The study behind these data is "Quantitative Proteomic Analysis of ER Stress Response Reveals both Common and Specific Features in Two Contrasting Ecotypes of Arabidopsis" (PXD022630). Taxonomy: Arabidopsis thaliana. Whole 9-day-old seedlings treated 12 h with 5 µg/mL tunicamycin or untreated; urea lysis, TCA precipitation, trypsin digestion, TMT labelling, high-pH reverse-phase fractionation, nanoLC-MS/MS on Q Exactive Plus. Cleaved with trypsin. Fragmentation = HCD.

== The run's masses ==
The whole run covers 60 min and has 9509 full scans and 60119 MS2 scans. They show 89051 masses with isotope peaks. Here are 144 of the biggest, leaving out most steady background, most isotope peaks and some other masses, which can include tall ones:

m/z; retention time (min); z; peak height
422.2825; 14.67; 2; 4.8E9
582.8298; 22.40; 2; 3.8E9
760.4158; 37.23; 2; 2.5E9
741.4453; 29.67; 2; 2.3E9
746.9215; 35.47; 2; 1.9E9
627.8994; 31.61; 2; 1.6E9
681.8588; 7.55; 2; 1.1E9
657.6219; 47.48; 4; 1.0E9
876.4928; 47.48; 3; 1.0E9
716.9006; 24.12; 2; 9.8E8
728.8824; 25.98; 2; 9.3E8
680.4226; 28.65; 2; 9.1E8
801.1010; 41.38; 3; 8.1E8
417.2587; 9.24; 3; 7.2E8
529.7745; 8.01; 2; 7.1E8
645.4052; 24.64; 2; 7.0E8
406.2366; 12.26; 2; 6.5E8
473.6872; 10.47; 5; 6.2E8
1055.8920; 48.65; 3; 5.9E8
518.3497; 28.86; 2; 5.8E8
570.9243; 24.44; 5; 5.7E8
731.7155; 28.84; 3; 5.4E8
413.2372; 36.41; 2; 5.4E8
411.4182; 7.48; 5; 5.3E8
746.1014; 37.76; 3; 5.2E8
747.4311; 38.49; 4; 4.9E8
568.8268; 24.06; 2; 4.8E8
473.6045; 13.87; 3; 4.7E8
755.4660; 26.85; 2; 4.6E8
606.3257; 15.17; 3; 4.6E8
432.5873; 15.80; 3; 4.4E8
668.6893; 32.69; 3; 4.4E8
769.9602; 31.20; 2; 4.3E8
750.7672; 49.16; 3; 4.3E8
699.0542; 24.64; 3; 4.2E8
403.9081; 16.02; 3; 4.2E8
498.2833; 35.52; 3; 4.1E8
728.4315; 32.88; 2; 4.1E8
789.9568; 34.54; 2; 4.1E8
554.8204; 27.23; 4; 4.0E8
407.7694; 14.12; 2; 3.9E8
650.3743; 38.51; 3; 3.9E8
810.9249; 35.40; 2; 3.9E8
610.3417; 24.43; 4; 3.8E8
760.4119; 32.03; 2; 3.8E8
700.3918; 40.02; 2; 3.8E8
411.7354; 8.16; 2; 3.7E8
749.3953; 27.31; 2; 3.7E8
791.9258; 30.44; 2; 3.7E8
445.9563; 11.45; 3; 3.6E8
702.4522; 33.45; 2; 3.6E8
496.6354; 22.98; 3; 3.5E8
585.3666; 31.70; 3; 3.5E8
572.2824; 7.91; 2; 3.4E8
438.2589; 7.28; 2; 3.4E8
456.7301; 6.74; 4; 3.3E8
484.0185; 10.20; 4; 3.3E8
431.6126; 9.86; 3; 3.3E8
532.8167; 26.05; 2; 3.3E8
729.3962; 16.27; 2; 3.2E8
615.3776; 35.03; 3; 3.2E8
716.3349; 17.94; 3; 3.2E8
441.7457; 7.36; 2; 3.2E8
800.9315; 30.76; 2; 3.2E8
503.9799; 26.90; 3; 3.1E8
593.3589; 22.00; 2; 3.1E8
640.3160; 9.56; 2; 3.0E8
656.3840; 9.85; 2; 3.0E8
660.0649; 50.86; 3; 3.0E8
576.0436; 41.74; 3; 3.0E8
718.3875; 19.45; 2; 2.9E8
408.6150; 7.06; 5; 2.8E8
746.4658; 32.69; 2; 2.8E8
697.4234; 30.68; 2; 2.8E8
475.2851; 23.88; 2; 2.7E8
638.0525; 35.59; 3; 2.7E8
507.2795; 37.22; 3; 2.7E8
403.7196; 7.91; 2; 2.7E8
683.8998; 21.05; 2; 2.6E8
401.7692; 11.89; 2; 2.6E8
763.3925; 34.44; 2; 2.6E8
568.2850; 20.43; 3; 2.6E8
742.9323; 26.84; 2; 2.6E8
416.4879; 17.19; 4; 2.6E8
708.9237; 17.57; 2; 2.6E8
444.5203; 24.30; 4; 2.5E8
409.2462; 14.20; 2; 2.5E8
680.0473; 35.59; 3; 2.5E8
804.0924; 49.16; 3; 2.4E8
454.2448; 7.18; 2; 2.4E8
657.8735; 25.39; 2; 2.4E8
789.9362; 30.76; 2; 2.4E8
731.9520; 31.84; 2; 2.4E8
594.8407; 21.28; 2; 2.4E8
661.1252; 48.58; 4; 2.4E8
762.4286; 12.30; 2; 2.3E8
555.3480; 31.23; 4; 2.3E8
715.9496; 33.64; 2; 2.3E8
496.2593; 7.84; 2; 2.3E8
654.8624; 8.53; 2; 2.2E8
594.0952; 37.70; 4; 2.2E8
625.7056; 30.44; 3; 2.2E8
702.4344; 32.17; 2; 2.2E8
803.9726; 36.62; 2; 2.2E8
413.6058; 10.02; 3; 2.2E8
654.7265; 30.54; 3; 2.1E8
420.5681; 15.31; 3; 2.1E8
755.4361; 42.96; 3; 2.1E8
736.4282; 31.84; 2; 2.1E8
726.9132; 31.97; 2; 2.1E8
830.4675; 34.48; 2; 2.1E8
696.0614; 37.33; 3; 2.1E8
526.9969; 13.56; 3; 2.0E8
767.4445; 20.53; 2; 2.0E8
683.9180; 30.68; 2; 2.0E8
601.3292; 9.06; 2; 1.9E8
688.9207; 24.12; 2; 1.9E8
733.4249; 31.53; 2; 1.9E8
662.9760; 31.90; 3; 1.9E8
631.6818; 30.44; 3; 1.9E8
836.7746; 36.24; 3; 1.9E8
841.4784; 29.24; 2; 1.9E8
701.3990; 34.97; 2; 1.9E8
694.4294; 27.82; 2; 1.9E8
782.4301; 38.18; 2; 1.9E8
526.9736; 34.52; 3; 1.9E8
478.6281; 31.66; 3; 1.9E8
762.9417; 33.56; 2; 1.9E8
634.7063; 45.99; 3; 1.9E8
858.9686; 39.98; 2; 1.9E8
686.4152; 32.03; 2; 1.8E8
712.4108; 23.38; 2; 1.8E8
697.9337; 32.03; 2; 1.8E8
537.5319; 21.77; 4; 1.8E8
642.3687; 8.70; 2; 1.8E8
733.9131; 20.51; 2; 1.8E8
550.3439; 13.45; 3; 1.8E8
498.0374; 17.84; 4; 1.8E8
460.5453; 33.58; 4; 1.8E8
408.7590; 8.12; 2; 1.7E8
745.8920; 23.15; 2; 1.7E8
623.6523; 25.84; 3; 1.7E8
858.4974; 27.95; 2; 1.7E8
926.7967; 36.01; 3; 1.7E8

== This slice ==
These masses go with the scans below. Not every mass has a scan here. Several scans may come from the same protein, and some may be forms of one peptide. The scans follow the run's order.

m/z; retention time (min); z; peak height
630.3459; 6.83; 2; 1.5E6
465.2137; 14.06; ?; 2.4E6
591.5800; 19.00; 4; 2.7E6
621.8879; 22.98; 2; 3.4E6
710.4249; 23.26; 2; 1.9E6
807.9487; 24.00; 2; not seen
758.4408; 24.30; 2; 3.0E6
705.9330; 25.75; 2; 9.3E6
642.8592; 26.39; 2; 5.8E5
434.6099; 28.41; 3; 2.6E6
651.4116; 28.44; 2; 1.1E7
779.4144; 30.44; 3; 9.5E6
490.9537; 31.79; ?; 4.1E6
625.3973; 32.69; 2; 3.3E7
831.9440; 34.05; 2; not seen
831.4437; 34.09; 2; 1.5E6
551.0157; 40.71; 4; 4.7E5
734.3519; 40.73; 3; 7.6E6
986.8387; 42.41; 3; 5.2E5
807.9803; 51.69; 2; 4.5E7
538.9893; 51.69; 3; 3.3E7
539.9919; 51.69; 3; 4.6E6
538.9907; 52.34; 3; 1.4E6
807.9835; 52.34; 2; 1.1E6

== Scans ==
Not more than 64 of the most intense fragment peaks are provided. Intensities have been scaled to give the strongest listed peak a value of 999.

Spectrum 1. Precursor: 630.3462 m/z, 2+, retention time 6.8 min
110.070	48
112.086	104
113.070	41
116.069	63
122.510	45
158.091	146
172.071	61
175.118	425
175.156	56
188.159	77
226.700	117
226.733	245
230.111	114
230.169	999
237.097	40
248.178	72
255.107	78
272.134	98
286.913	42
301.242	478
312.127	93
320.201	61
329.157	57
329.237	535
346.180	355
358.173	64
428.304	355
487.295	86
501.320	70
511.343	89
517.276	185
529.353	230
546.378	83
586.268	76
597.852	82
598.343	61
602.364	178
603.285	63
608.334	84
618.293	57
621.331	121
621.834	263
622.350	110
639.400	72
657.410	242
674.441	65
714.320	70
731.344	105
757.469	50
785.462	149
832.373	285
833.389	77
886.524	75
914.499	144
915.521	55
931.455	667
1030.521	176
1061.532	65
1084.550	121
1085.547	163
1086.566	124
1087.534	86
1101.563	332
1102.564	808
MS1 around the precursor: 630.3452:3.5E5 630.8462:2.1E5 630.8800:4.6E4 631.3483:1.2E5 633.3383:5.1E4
Putative IDs:
* [TMT6plex]-VVTQQEGNR, firm
Ions assigned:
230.169: intact tag
931.455: y8
329.237: b1
301.242: a1
175.118: y1
428.304: b2
346.180: y3
832.373: y7
621.834: parent-17^2
657.410: b4
529.353: b3
785.462: b5
158.091: y1-17
914.499: b6
621.331: parent-18^2
230.111: internal TQ
731.344: y6
112.086: imm R-17
272.134: y2-17
511.343: b3-18
833.389: y7 iso1
586.268: y5-17
886.524: a6
639.400: b4-18
714.320: y6-17
358.173: internal TQQ
603.285: y5
172.071: internal GN
329.157: y3-17
757.469: a5

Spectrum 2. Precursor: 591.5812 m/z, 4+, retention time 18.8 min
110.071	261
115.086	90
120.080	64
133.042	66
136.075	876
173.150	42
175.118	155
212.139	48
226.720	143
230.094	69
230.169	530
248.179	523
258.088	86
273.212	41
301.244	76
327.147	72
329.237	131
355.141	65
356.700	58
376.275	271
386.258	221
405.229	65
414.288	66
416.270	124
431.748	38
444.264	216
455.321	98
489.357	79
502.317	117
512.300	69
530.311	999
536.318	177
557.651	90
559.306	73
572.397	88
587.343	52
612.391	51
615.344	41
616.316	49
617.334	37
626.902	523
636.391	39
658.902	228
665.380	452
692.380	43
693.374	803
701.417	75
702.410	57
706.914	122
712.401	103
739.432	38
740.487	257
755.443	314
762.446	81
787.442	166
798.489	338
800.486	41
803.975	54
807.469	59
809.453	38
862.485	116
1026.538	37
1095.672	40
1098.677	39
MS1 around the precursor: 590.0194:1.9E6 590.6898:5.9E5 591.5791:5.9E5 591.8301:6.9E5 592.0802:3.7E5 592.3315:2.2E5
Putative IDs:
* [TMT6plex]-VSNYPPC[Carbamidomethyl]PK[TMT6plex]PEM[Oxidation]IK[TMT6plex], firm
Ions assigned:
530.311: b3
136.075: imm Y
693.374: b4
230.169: intact tag
626.902: y7-64^2
665.380: a4
798.489: y5-64
755.443: y9-64^2
376.275: y1
658.902: y7^2
787.442: y9^2
329.237: b1
416.270: b2
502.317: a3
862.485: y5
712.401: internal PC[Carbamidomethyl]PK[TMT6plex]
455.321: internal PK[TMT6plex]
557.651: y10^3
572.397: y3-64
258.088: internal PC[Carbamidomethyl]
489.357: y2
301.244: a1
230.094: internal PC[Carbamidomethyl]-28
512.300: b3-18
133.042: imm C(cam)
355.141: internal PPC[Carbamidomethyl]
615.344: internal C[Carbamidomethyl]PK[TMT6plex]
636.391: y3
809.453: internal PPC[Carbamidomethyl]PK[TMT6plex]
431.748: y5^2

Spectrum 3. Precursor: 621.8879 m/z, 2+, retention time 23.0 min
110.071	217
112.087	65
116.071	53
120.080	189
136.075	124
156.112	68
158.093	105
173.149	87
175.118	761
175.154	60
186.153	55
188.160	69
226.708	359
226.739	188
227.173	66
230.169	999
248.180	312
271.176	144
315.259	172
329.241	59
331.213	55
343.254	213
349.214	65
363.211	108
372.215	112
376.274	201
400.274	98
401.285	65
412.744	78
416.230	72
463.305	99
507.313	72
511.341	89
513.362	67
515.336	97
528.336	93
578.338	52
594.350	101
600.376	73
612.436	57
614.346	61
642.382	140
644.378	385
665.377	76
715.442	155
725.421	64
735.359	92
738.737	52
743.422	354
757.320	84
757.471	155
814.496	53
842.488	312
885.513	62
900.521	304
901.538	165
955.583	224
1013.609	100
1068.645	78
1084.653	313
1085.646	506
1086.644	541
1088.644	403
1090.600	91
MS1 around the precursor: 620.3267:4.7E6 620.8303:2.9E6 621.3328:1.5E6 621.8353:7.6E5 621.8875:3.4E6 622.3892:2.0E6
Putative IDs:
* [TMT6plex]-LGQNTVLLR, firm
Ions assigned:
230.169: intact tag
175.118: y1
743.422: b5
842.488: b6
900.521: y8
343.254: b1
315.259: a1
901.538: y8 iso1
715.442: y6
271.176: y2-17
158.093: y1-17
400.274: b2
528.336: b3
401.285: y3
112.087: imm R-17
814.496: a6

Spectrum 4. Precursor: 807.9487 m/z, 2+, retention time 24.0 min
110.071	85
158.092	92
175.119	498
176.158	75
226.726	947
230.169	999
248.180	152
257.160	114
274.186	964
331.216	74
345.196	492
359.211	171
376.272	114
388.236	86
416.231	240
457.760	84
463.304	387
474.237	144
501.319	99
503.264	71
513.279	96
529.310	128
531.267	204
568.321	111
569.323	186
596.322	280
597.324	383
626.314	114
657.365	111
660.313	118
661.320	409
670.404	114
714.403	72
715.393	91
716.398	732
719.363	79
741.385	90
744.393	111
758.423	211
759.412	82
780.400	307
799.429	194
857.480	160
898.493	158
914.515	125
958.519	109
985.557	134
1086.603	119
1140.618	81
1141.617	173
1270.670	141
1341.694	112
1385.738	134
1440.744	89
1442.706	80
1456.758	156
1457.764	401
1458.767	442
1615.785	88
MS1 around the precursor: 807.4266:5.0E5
Putative IDs:
* [TMT6plex]-EGLQTVGALQDVR, firm
Ions assigned:
230.169: intact tag
274.186: y2
175.119: y1
416.231: b2
758.423: b5
799.429: parent-17^2
359.211: b1
857.480: b6
985.557: b8
529.310: b3
914.515: b7
1086.603: y10
257.160: y2-17
1341.694: b11
657.365: b4
958.519: y9
501.319: a3
158.092: y1-17
741.385: b5-17
1440.744: b12
388.236: a2
331.216: a1

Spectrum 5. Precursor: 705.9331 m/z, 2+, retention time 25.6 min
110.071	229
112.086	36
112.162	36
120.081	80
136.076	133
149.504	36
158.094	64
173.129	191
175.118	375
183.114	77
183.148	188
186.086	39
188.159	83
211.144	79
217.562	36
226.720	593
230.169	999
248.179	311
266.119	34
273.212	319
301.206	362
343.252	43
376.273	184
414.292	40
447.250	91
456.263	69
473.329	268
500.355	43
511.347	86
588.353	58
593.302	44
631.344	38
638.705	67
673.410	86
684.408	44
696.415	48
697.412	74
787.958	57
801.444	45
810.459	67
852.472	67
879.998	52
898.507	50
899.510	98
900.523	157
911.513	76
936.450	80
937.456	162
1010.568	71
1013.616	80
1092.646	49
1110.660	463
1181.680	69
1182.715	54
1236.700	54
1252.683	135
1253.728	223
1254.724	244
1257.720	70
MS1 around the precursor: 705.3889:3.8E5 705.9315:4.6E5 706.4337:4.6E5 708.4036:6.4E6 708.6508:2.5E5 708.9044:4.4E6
Compared with scan 3, this peptide measures about 168.09 Da heavier. Shared peaks include that scan's y1 and y8. Moved by the same mass: that scan's b1 to 511.347 (b3 here), b3 to 696.415 (b5 here), b5 to 911.513 (b7 here).
Putative IDs:
* [TMT6plex]-APLGQNTVLLR, firm
Ions assigned:
230.169: intact tag
1110.660: y10
175.118: y1
301.206: b1
273.212: a1
900.523: y8
511.347: b3
1013.616: y9
911.513: b7
810.459: b6
158.094: y1-17
1092.646: y10-18
696.415: b5
500.355: y4
112.086: imm R-17

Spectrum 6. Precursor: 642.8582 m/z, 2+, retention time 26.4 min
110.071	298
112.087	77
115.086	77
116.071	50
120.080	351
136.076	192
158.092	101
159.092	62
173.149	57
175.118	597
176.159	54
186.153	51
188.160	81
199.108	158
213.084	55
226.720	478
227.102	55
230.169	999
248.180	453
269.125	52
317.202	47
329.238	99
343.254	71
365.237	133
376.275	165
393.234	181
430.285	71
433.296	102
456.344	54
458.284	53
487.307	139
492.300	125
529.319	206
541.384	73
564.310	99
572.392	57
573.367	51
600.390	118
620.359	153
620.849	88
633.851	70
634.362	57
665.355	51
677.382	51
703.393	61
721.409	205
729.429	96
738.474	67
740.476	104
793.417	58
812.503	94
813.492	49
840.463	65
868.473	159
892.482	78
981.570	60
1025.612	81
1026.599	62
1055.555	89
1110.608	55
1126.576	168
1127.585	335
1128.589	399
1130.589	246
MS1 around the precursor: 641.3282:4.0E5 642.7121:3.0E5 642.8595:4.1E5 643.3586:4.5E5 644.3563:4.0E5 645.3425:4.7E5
Putative IDs:
* [TMT6plex]-YVQTFLER, firm
Ions assigned:
230.169: intact tag
175.118: y1
120.080: imm F
721.409: b4
136.076: imm Y
393.234: b1
868.473: b5
620.359: b3
365.237: a1
492.300: b2
158.092: y1-17
564.310: y4
892.482: y7
112.087: imm R-17
633.851: parent-18^2
703.393: b4-18
981.570: b6
793.417: y6
634.362: parent-18^2 iso1
1110.608: b7
665.355: y5

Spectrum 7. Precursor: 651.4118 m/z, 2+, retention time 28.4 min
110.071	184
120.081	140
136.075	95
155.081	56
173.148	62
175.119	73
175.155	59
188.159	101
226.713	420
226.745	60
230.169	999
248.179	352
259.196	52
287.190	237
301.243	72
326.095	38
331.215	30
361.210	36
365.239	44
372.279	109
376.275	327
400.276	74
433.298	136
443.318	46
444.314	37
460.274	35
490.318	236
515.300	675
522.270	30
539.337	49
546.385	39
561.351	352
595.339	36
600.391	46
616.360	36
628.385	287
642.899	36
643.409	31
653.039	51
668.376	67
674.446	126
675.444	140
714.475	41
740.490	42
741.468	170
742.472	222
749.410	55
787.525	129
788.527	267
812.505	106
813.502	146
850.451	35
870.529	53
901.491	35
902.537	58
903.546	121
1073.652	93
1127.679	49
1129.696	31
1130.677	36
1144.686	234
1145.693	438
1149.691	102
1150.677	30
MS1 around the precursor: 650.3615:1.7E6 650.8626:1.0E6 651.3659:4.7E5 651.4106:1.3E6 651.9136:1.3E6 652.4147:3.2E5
Putative IDs:
* [TMT6plex]-GIDLIAGGK[TMT6plex], firm
Ions assigned:
230.169: intact tag
515.300: b3
561.351: y4
376.275: y1
628.385: b4
287.190: b1
490.318: y3
741.468: b5
433.298: y2
787.525: y6
674.446: y5
372.279: a2
812.505: b6
400.276: b2
902.537: y7
259.196: a1
600.391: a4
642.899: parent-17^2
643.409: parent-17^2 iso1

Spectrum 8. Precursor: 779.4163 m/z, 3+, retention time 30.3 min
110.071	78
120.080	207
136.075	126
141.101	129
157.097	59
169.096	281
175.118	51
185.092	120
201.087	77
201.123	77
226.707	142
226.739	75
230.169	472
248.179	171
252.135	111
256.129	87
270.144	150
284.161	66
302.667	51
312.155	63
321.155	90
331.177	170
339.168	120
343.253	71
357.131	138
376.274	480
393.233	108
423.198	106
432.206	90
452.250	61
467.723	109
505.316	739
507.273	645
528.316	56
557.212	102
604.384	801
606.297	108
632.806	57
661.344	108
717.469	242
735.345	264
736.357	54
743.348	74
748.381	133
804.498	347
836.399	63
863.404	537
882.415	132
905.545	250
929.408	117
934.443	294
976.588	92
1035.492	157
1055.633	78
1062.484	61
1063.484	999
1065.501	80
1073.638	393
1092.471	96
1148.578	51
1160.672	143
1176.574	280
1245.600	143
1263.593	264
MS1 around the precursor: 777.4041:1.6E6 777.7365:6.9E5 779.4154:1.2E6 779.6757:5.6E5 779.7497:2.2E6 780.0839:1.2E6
Putative IDs:
* [TMT6plex]-YNPGSDAEISPATSLVEK[TMT6plex], firm
Ions assigned:
1063.484: b8
604.384: y3
505.316: y2
507.273: b2
863.404: b6
376.274: y1
230.169: intact tag
1073.638: y8
804.498: y5
934.443: b7
169.096: internal PA
1176.574: b9
1263.593: b10
905.545: y6
717.469: y4
1035.492: a8
270.144: internal PAT
1160.672: y9
1245.600: b10-18
748.381: b5
141.101: internal PA-28
136.075: imm Y
185.092: internal SP
252.135: internal PAT-18
393.233: b1
661.344: b4
557.212: internal PGSDAE
976.588: y7
256.129: internal SPA
1055.633: y8-18
201.123: internal IS
201.087: internal AE
157.097: internal SP-28
528.316: y8-18^2
1148.578: a9

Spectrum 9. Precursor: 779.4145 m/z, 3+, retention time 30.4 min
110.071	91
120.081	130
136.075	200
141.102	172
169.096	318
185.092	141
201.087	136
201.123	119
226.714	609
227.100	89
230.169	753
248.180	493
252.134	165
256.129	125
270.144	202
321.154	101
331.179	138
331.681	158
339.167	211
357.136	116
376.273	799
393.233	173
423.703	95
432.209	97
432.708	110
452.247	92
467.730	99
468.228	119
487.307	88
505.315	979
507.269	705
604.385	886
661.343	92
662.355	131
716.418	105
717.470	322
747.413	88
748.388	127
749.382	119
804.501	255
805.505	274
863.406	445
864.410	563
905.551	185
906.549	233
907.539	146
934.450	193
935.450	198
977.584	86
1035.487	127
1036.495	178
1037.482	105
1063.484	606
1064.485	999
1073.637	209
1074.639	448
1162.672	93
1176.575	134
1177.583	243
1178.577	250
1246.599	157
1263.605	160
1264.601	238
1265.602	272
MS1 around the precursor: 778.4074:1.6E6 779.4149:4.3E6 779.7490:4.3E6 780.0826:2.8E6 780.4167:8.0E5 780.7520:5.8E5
Same precursor as scan 8 and at about the same time. Shared peaks include that scan's b10, y1, y2, y3, y4, y5, y6 and y8.
Putative IDs:
* [TMT6plex]-YNPGSDAEISPATSLVEK[TMT6plex], firm
Ions assigned:
505.315: y2
604.385: y3
376.273: y1
230.169: intact tag
507.269: b2
1063.484: b8
863.406: b6
717.470: y4
169.096: internal PA
1265.602: b10 iso2
804.501: y5
1264.601: b10 iso1
1073.637: y8
270.144: internal PAT
136.075: imm Y
935.450: b7 iso1
934.450: b7
905.551: y6
393.233: b1
141.102: internal PA-28
252.134: internal PAT-18
1263.605: b10
185.092: internal SP
201.087: internal AE
1176.575: b9
748.388: b5
1035.487: a8
256.129: internal SPA
201.123: internal IS
749.382: b5 iso1
357.136: internal PGSD
661.343: b4
487.307: y2-18

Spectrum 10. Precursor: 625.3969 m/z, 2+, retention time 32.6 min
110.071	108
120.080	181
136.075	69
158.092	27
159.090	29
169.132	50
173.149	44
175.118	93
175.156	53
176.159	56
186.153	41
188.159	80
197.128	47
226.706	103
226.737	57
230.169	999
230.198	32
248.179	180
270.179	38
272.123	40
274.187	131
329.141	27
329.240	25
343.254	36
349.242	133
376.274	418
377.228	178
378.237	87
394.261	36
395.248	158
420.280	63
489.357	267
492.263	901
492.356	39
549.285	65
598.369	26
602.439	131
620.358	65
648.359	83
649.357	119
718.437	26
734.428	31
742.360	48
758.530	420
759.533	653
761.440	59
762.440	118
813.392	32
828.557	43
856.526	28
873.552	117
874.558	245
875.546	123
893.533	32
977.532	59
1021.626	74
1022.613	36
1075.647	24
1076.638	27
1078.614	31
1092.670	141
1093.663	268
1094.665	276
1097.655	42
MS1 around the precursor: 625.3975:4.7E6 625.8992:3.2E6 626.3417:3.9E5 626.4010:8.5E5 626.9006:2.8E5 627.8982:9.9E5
Putative IDs:
* [TMT6plex]-FN[Deamidated]GVILK[TMT6plex], firm
Ions assigned:
230.169: intact tag
492.263: b2
758.530: y5
376.274: y1
489.357: y2
120.080: imm F
349.242: a1
602.439: y3
873.552: y6
648.359: b4
620.358: a4
549.285: b3
761.440: b5
272.123: internal N[Deamidated]GV
270.179: internal GVI

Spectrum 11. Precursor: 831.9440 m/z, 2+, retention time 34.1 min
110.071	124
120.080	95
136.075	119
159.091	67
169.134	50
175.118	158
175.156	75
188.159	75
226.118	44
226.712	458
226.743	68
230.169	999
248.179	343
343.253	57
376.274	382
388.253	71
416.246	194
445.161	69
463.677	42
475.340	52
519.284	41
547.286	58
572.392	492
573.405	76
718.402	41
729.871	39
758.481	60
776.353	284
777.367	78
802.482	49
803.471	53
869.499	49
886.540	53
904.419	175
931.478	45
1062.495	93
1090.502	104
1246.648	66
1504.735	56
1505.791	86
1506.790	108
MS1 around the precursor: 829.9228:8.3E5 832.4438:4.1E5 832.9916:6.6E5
Putative IDs:
* [TMT6plex]-WMNDQWPVK[TMT6plex] as its M+1 isotope, firm
Ions assigned:
230.169: intact tag
572.392: y3
376.274: y1
776.353: b4
416.246: b1
904.419: b5
1090.502: b6
1062.495: a6
777.367: b4 iso1
573.405: y3 iso1
388.253: a1
159.091: imm W
1246.648: y8
758.481: y4
547.286: b2
886.540: y5
475.340: y2
869.499: y5-17
519.284: a2

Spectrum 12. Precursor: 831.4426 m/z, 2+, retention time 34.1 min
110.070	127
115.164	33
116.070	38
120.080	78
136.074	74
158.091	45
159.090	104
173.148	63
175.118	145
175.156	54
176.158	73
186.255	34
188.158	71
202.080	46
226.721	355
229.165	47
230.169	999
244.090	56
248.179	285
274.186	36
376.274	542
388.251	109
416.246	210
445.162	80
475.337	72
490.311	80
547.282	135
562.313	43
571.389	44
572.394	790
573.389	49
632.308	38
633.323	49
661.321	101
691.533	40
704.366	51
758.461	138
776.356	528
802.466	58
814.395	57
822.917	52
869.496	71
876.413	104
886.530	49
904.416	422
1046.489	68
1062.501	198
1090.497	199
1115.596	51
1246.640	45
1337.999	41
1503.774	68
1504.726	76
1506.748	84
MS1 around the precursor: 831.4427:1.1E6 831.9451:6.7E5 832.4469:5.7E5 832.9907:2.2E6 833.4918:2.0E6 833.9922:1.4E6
Putative IDs:
* [TMT6plex]-WMNDQWPVK[TMT6plex], firm
Ions assigned:
230.169: intact tag
572.394: y3
376.274: y1
776.356: b4
904.416: b5
416.246: b1
1090.497: b6
1062.501: a6
758.461: y4
547.282: b2
388.251: a1
876.413: a5
159.090: imm W
661.321: b3
475.337: y2
869.496: y5-17
244.090: internal DQ
822.917: parent-17^2
1115.596: y7
633.323: a3
573.389: y3 iso1
886.530: y5
1246.640: y8

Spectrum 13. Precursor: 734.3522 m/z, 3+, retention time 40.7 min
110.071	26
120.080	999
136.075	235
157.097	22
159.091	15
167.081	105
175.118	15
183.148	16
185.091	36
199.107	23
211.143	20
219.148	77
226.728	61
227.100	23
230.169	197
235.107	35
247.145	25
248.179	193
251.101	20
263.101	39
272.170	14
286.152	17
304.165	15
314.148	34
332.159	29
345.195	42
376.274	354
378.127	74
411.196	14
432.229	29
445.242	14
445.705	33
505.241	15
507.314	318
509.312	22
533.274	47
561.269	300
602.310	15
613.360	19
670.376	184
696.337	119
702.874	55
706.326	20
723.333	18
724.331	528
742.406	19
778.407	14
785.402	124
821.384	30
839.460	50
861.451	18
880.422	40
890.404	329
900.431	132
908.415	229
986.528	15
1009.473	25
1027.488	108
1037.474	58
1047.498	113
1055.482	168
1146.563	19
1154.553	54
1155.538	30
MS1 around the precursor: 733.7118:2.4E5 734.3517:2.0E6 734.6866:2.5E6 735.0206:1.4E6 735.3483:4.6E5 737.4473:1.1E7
Putative IDs:
* [TMT6plex]-DSEYPSFVFDDYMK[TMT6plex], firm
Ions assigned:
120.080: imm F
724.331: b4
376.274: y1
890.404: b6-18
507.314: y2
561.269: b3
136.075: imm Y
908.415: b6
230.169: intact tag
670.376: y3
1055.482: b7
900.431: y5
785.402: y4
696.337: a4
1047.498: y6
1027.488: a7
167.081: internal PS-18
219.148: internal FV-28
378.127: internal FDD
1037.474: b7-18
1154.553: b8
533.274: a3
345.195: b1
880.422: a6
263.101: internal FD
185.091: internal PS
235.107: internal SF
314.148: internal PSF-18
821.384: b5
1155.538: b8 iso1
332.159: internal PSF
432.229: b2
247.145: internal FV
157.097: internal PS-28
706.326: b4-18
1146.563: y7

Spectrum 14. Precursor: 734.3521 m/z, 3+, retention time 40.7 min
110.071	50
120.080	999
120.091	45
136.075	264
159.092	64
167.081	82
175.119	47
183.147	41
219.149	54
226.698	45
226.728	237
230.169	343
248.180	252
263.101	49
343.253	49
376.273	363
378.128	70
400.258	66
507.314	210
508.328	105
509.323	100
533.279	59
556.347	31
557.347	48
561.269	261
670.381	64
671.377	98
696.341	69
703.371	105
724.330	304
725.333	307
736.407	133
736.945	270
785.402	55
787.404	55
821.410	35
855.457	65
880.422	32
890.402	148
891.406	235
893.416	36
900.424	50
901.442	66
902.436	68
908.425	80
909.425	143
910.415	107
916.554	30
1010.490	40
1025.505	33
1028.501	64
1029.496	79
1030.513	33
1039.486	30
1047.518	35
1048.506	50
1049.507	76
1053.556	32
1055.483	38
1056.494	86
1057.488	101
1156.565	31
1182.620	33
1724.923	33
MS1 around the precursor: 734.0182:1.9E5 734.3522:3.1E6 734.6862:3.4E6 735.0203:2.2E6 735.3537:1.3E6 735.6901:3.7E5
The same precursor as scan 13 and at about the same time. The peaks in common include scan 13's b4, b6, b7, y1, y2, y3, y4 and y5.
Putative IDs:
* [TMT6plex]-DSEYPSFVFDDYMK[TMT6plex], firm
Ions assigned:
120.080: imm F
376.273: y1
230.169: intact tag
724.330: b4
136.075: imm Y
561.269: b3
507.314: y2
890.402: b6-18
908.425: b6
1029.496: y6-18
378.128: internal FDD
696.341: a4
670.381: y3
533.279: a3
785.402: y4
900.424: y5
263.101: internal FD
1055.483: b7
1030.513: y6-18 iso1
880.422: a6

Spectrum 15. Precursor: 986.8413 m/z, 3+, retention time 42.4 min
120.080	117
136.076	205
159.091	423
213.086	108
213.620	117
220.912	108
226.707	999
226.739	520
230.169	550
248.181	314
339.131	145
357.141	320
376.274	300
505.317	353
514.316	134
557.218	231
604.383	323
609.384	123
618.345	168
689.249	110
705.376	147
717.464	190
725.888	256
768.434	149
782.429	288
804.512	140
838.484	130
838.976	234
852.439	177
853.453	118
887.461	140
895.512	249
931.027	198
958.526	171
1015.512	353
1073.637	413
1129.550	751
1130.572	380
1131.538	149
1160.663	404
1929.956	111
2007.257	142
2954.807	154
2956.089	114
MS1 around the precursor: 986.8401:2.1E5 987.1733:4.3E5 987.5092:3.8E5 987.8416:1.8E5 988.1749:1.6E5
Against scan 8, the neutral mass is about 622.28 Da heavier. Recurring here: scan 8's y1, y2, y3, y4, y8 and y9. Moved by the same mass: scan 8's b1 to 1015.512 (b7 here), b2 to 1129.550 (b8 here).
Putative IDs:
* [TMT6plex]-MSVASFYNPGSDAEISPATSLVEK[TMT6plex], firm
Ions assigned:
1129.550: b8
230.169: intact tag
1073.637: y8
1160.663: y9
505.317: y2
1015.512: b7
604.383: y3
357.141: internal PGSD
376.274: y1
557.218: internal PGSDAE
136.076: imm Y
717.464: y4
852.439: b6
618.345: b4
705.376: b5
853.453: b6 iso1
120.080: imm F

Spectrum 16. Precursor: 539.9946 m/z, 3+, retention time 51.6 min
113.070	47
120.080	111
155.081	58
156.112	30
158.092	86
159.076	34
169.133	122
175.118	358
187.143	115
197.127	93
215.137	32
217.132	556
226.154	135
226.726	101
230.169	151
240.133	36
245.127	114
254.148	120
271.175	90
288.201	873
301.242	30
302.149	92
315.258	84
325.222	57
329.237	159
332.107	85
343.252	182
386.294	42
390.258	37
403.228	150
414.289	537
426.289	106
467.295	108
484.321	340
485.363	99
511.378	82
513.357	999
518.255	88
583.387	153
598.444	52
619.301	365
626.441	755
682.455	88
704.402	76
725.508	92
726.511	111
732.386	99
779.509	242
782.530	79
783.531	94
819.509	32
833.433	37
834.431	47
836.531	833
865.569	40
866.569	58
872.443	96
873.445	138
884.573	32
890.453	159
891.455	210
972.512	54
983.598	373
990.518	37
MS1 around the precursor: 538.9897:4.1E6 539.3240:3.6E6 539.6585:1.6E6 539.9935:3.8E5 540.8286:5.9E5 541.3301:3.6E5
Putative IDs:
* [TMT6plex]-IAVLVGTITDDLR as its M+3 isotope, firm
Ions assigned:
513.357: b3
288.201: y2
626.441: b4
414.289: b2
619.301: y5
175.118: y1
891.455: y8 iso1
343.252: b1
890.453: y8
230.169: intact tag
403.228: y3
873.445: y8-18 iso1
187.143: internal TI-28
726.511: b5 iso1
732.386: y6
485.363: a3
872.443: y8-18
783.531: b6 iso1
197.127: internal TI-18
725.508: b5
271.175: y2-17
518.255: y4
158.092: y1-17
332.107: internal TDD
315.258: a1
782.530: b6
866.569: b7-18 iso1
598.444: a4
834.431: y7 iso1
386.294: a2
865.569: b7-18
833.433: y7
159.076: internal GT
215.137: internal TI

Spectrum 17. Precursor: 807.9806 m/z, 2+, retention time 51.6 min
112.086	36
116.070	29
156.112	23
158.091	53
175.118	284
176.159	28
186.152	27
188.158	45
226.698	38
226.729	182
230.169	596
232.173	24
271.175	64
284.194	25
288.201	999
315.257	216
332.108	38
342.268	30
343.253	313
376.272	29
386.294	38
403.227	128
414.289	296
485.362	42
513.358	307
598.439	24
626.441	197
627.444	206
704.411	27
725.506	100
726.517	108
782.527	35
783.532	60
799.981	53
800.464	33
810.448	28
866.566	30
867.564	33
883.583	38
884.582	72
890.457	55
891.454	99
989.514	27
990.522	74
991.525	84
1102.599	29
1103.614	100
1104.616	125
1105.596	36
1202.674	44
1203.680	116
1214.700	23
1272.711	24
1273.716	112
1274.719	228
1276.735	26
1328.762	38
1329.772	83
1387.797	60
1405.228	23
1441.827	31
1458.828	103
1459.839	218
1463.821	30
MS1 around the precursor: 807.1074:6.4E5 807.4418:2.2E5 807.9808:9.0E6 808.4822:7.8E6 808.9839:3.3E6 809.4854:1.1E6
Putative IDs:
* [TMT6plex]-IAVLVGTITDDLR, firm
Ions assigned:
288.201: y2
230.169: intact tag
343.253: b1
513.358: b3
414.289: b2
175.118: y1
315.257: a1
626.441: b4
403.227: y3
725.506: b5
271.175: y2-17
890.457: y8
158.091: y1-17
485.362: a3
386.294: a2
332.108: internal TDD
883.583: b7
112.086: imm R-17
782.527: b6
1102.599: y10
989.514: y9
284.194: internal AVL
1272.711: y12
598.439: a4

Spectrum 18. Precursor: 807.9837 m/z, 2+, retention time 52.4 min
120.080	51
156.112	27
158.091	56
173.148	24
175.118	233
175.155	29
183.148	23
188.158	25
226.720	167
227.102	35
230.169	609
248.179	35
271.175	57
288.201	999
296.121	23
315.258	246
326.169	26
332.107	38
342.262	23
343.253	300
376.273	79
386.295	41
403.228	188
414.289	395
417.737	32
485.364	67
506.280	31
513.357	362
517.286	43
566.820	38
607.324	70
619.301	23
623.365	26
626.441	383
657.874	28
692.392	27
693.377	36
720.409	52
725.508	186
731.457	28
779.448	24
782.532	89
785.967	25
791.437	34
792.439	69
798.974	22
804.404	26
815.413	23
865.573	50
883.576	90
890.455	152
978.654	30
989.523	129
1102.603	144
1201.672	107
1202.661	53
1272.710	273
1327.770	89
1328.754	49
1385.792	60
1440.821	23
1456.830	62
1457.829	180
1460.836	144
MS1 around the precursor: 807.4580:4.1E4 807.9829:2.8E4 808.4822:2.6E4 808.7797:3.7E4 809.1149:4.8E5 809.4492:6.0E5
Same precursor as scan 17. Shared peaks include scan 17's b7, y1, y2, y3, y8, y9, y10 and y12.
Putative IDs:
* [TMT6plex]-IAVLVGTITDDLR, firm
Ions assigned:
288.201: y2
230.169: intact tag
414.289: b2
626.441: b4
513.357: b3
343.253: b1
1272.710: y12
315.258: a1
175.118: y1
403.228: y3
725.508: b5
890.455: y8
1102.603: y10
989.523: y9
1201.672: y11
883.576: b7
1327.770: b11
782.532: b6
485.364: a3
271.175: y2-17
158.091: y1-17
1202.661: y11 iso1
865.573: b7-18
1328.754: b11 iso1
386.295: a2
332.107: internal TDD
978.654: b8-18
619.301: y5
798.974: parent-18^2

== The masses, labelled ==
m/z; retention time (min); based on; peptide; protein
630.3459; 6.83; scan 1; [TMT6plex]-VVTQQEGNR; ACO2
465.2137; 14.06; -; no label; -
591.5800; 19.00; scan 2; [TMT6plex]-VSNYPPC[Carbamidomethyl]PK[TMT6plex]PEM[Oxidation]IK[TMT6plex]; ACO2
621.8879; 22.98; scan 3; [TMT6plex]-LGQNTVLLR; RPL18B (or a close relative)
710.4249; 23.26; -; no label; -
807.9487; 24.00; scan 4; [TMT6plex]-EGLQTVGALQDVR; SEC8
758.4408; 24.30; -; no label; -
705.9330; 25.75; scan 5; [TMT6plex]-APLGQNTVLLR; RPL18B (or a close relative)
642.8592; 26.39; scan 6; [TMT6plex]-YVQTFLER; SEC8
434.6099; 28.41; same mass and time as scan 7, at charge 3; [TMT6plex]-GIDLIAGGK[TMT6plex]; RPL18B (or a close relative)
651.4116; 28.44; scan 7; [TMT6plex]-GIDLIAGGK[TMT6plex]; RPL18B (or a close relative)
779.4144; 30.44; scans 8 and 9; [TMT6plex]-YNPGSDAEISPATSLVEK[TMT6plex]; ACO2
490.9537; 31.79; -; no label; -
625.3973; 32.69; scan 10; [TMT6plex]-FN[Deamidated]GVILK[TMT6plex]; RPL18B
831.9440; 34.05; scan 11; [TMT6plex]-WMNDQWPVK[TMT6plex] as its M+1 isotope; UGT74C1
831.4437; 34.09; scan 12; [TMT6plex]-WMNDQWPVK[TMT6plex]; UGT74C1
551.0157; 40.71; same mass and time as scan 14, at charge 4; [TMT6plex]-DSEYPSFVFDDYMK[TMT6plex]; ACO2
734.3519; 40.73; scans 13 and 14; [TMT6plex]-DSEYPSFVFDDYMK[TMT6plex]; ACO2
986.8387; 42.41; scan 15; [TMT6plex]-MSVASFYNPGSDAEISPATSLVEK[TMT6plex]; ACO2
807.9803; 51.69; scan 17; [TMT6plex]-IAVLVGTITDDLR; RPL18B (or a close relative)
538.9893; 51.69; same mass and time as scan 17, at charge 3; [TMT6plex]-IAVLVGTITDDLR; RPL18B (or a close relative)
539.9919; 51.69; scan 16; [TMT6plex]-IAVLVGTITDDLR as its M+3 isotope; RPL18B (or a close relative)
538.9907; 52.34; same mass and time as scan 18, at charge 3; [TMT6plex]-IAVLVGTITDDLR; RPL18B (or a close relative)
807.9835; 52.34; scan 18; [TMT6plex]-IAVLVGTITDDLR; RPL18B (or a close relative)

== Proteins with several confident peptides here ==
- Scans 1, 2, 8, 9, 13, 14 and 15: 5 peptides of 1-aminocyclopropane-1-carboxylate oxidase 2 (ACO2, Q41931). These scans cover residues 162-175 and 239-285 of its 320 residues.
- Scans 3, 5, 7, 10, 16, 17 and 18: 5 peptides of Large ribosomal subunit protein eL18y (RPL18B, P42791). These scans cover residues 2-10, 44-50, 78-90 and 129-139 of its 187 residues. 4 of the peptides could also come from a close relative.
- Scans 4 and 6: 2 peptides of Exocyst complex component SEC8 (SEC8, Q93YU5). These scans cover residues 174-186 and 726-733 of its 1053 residues.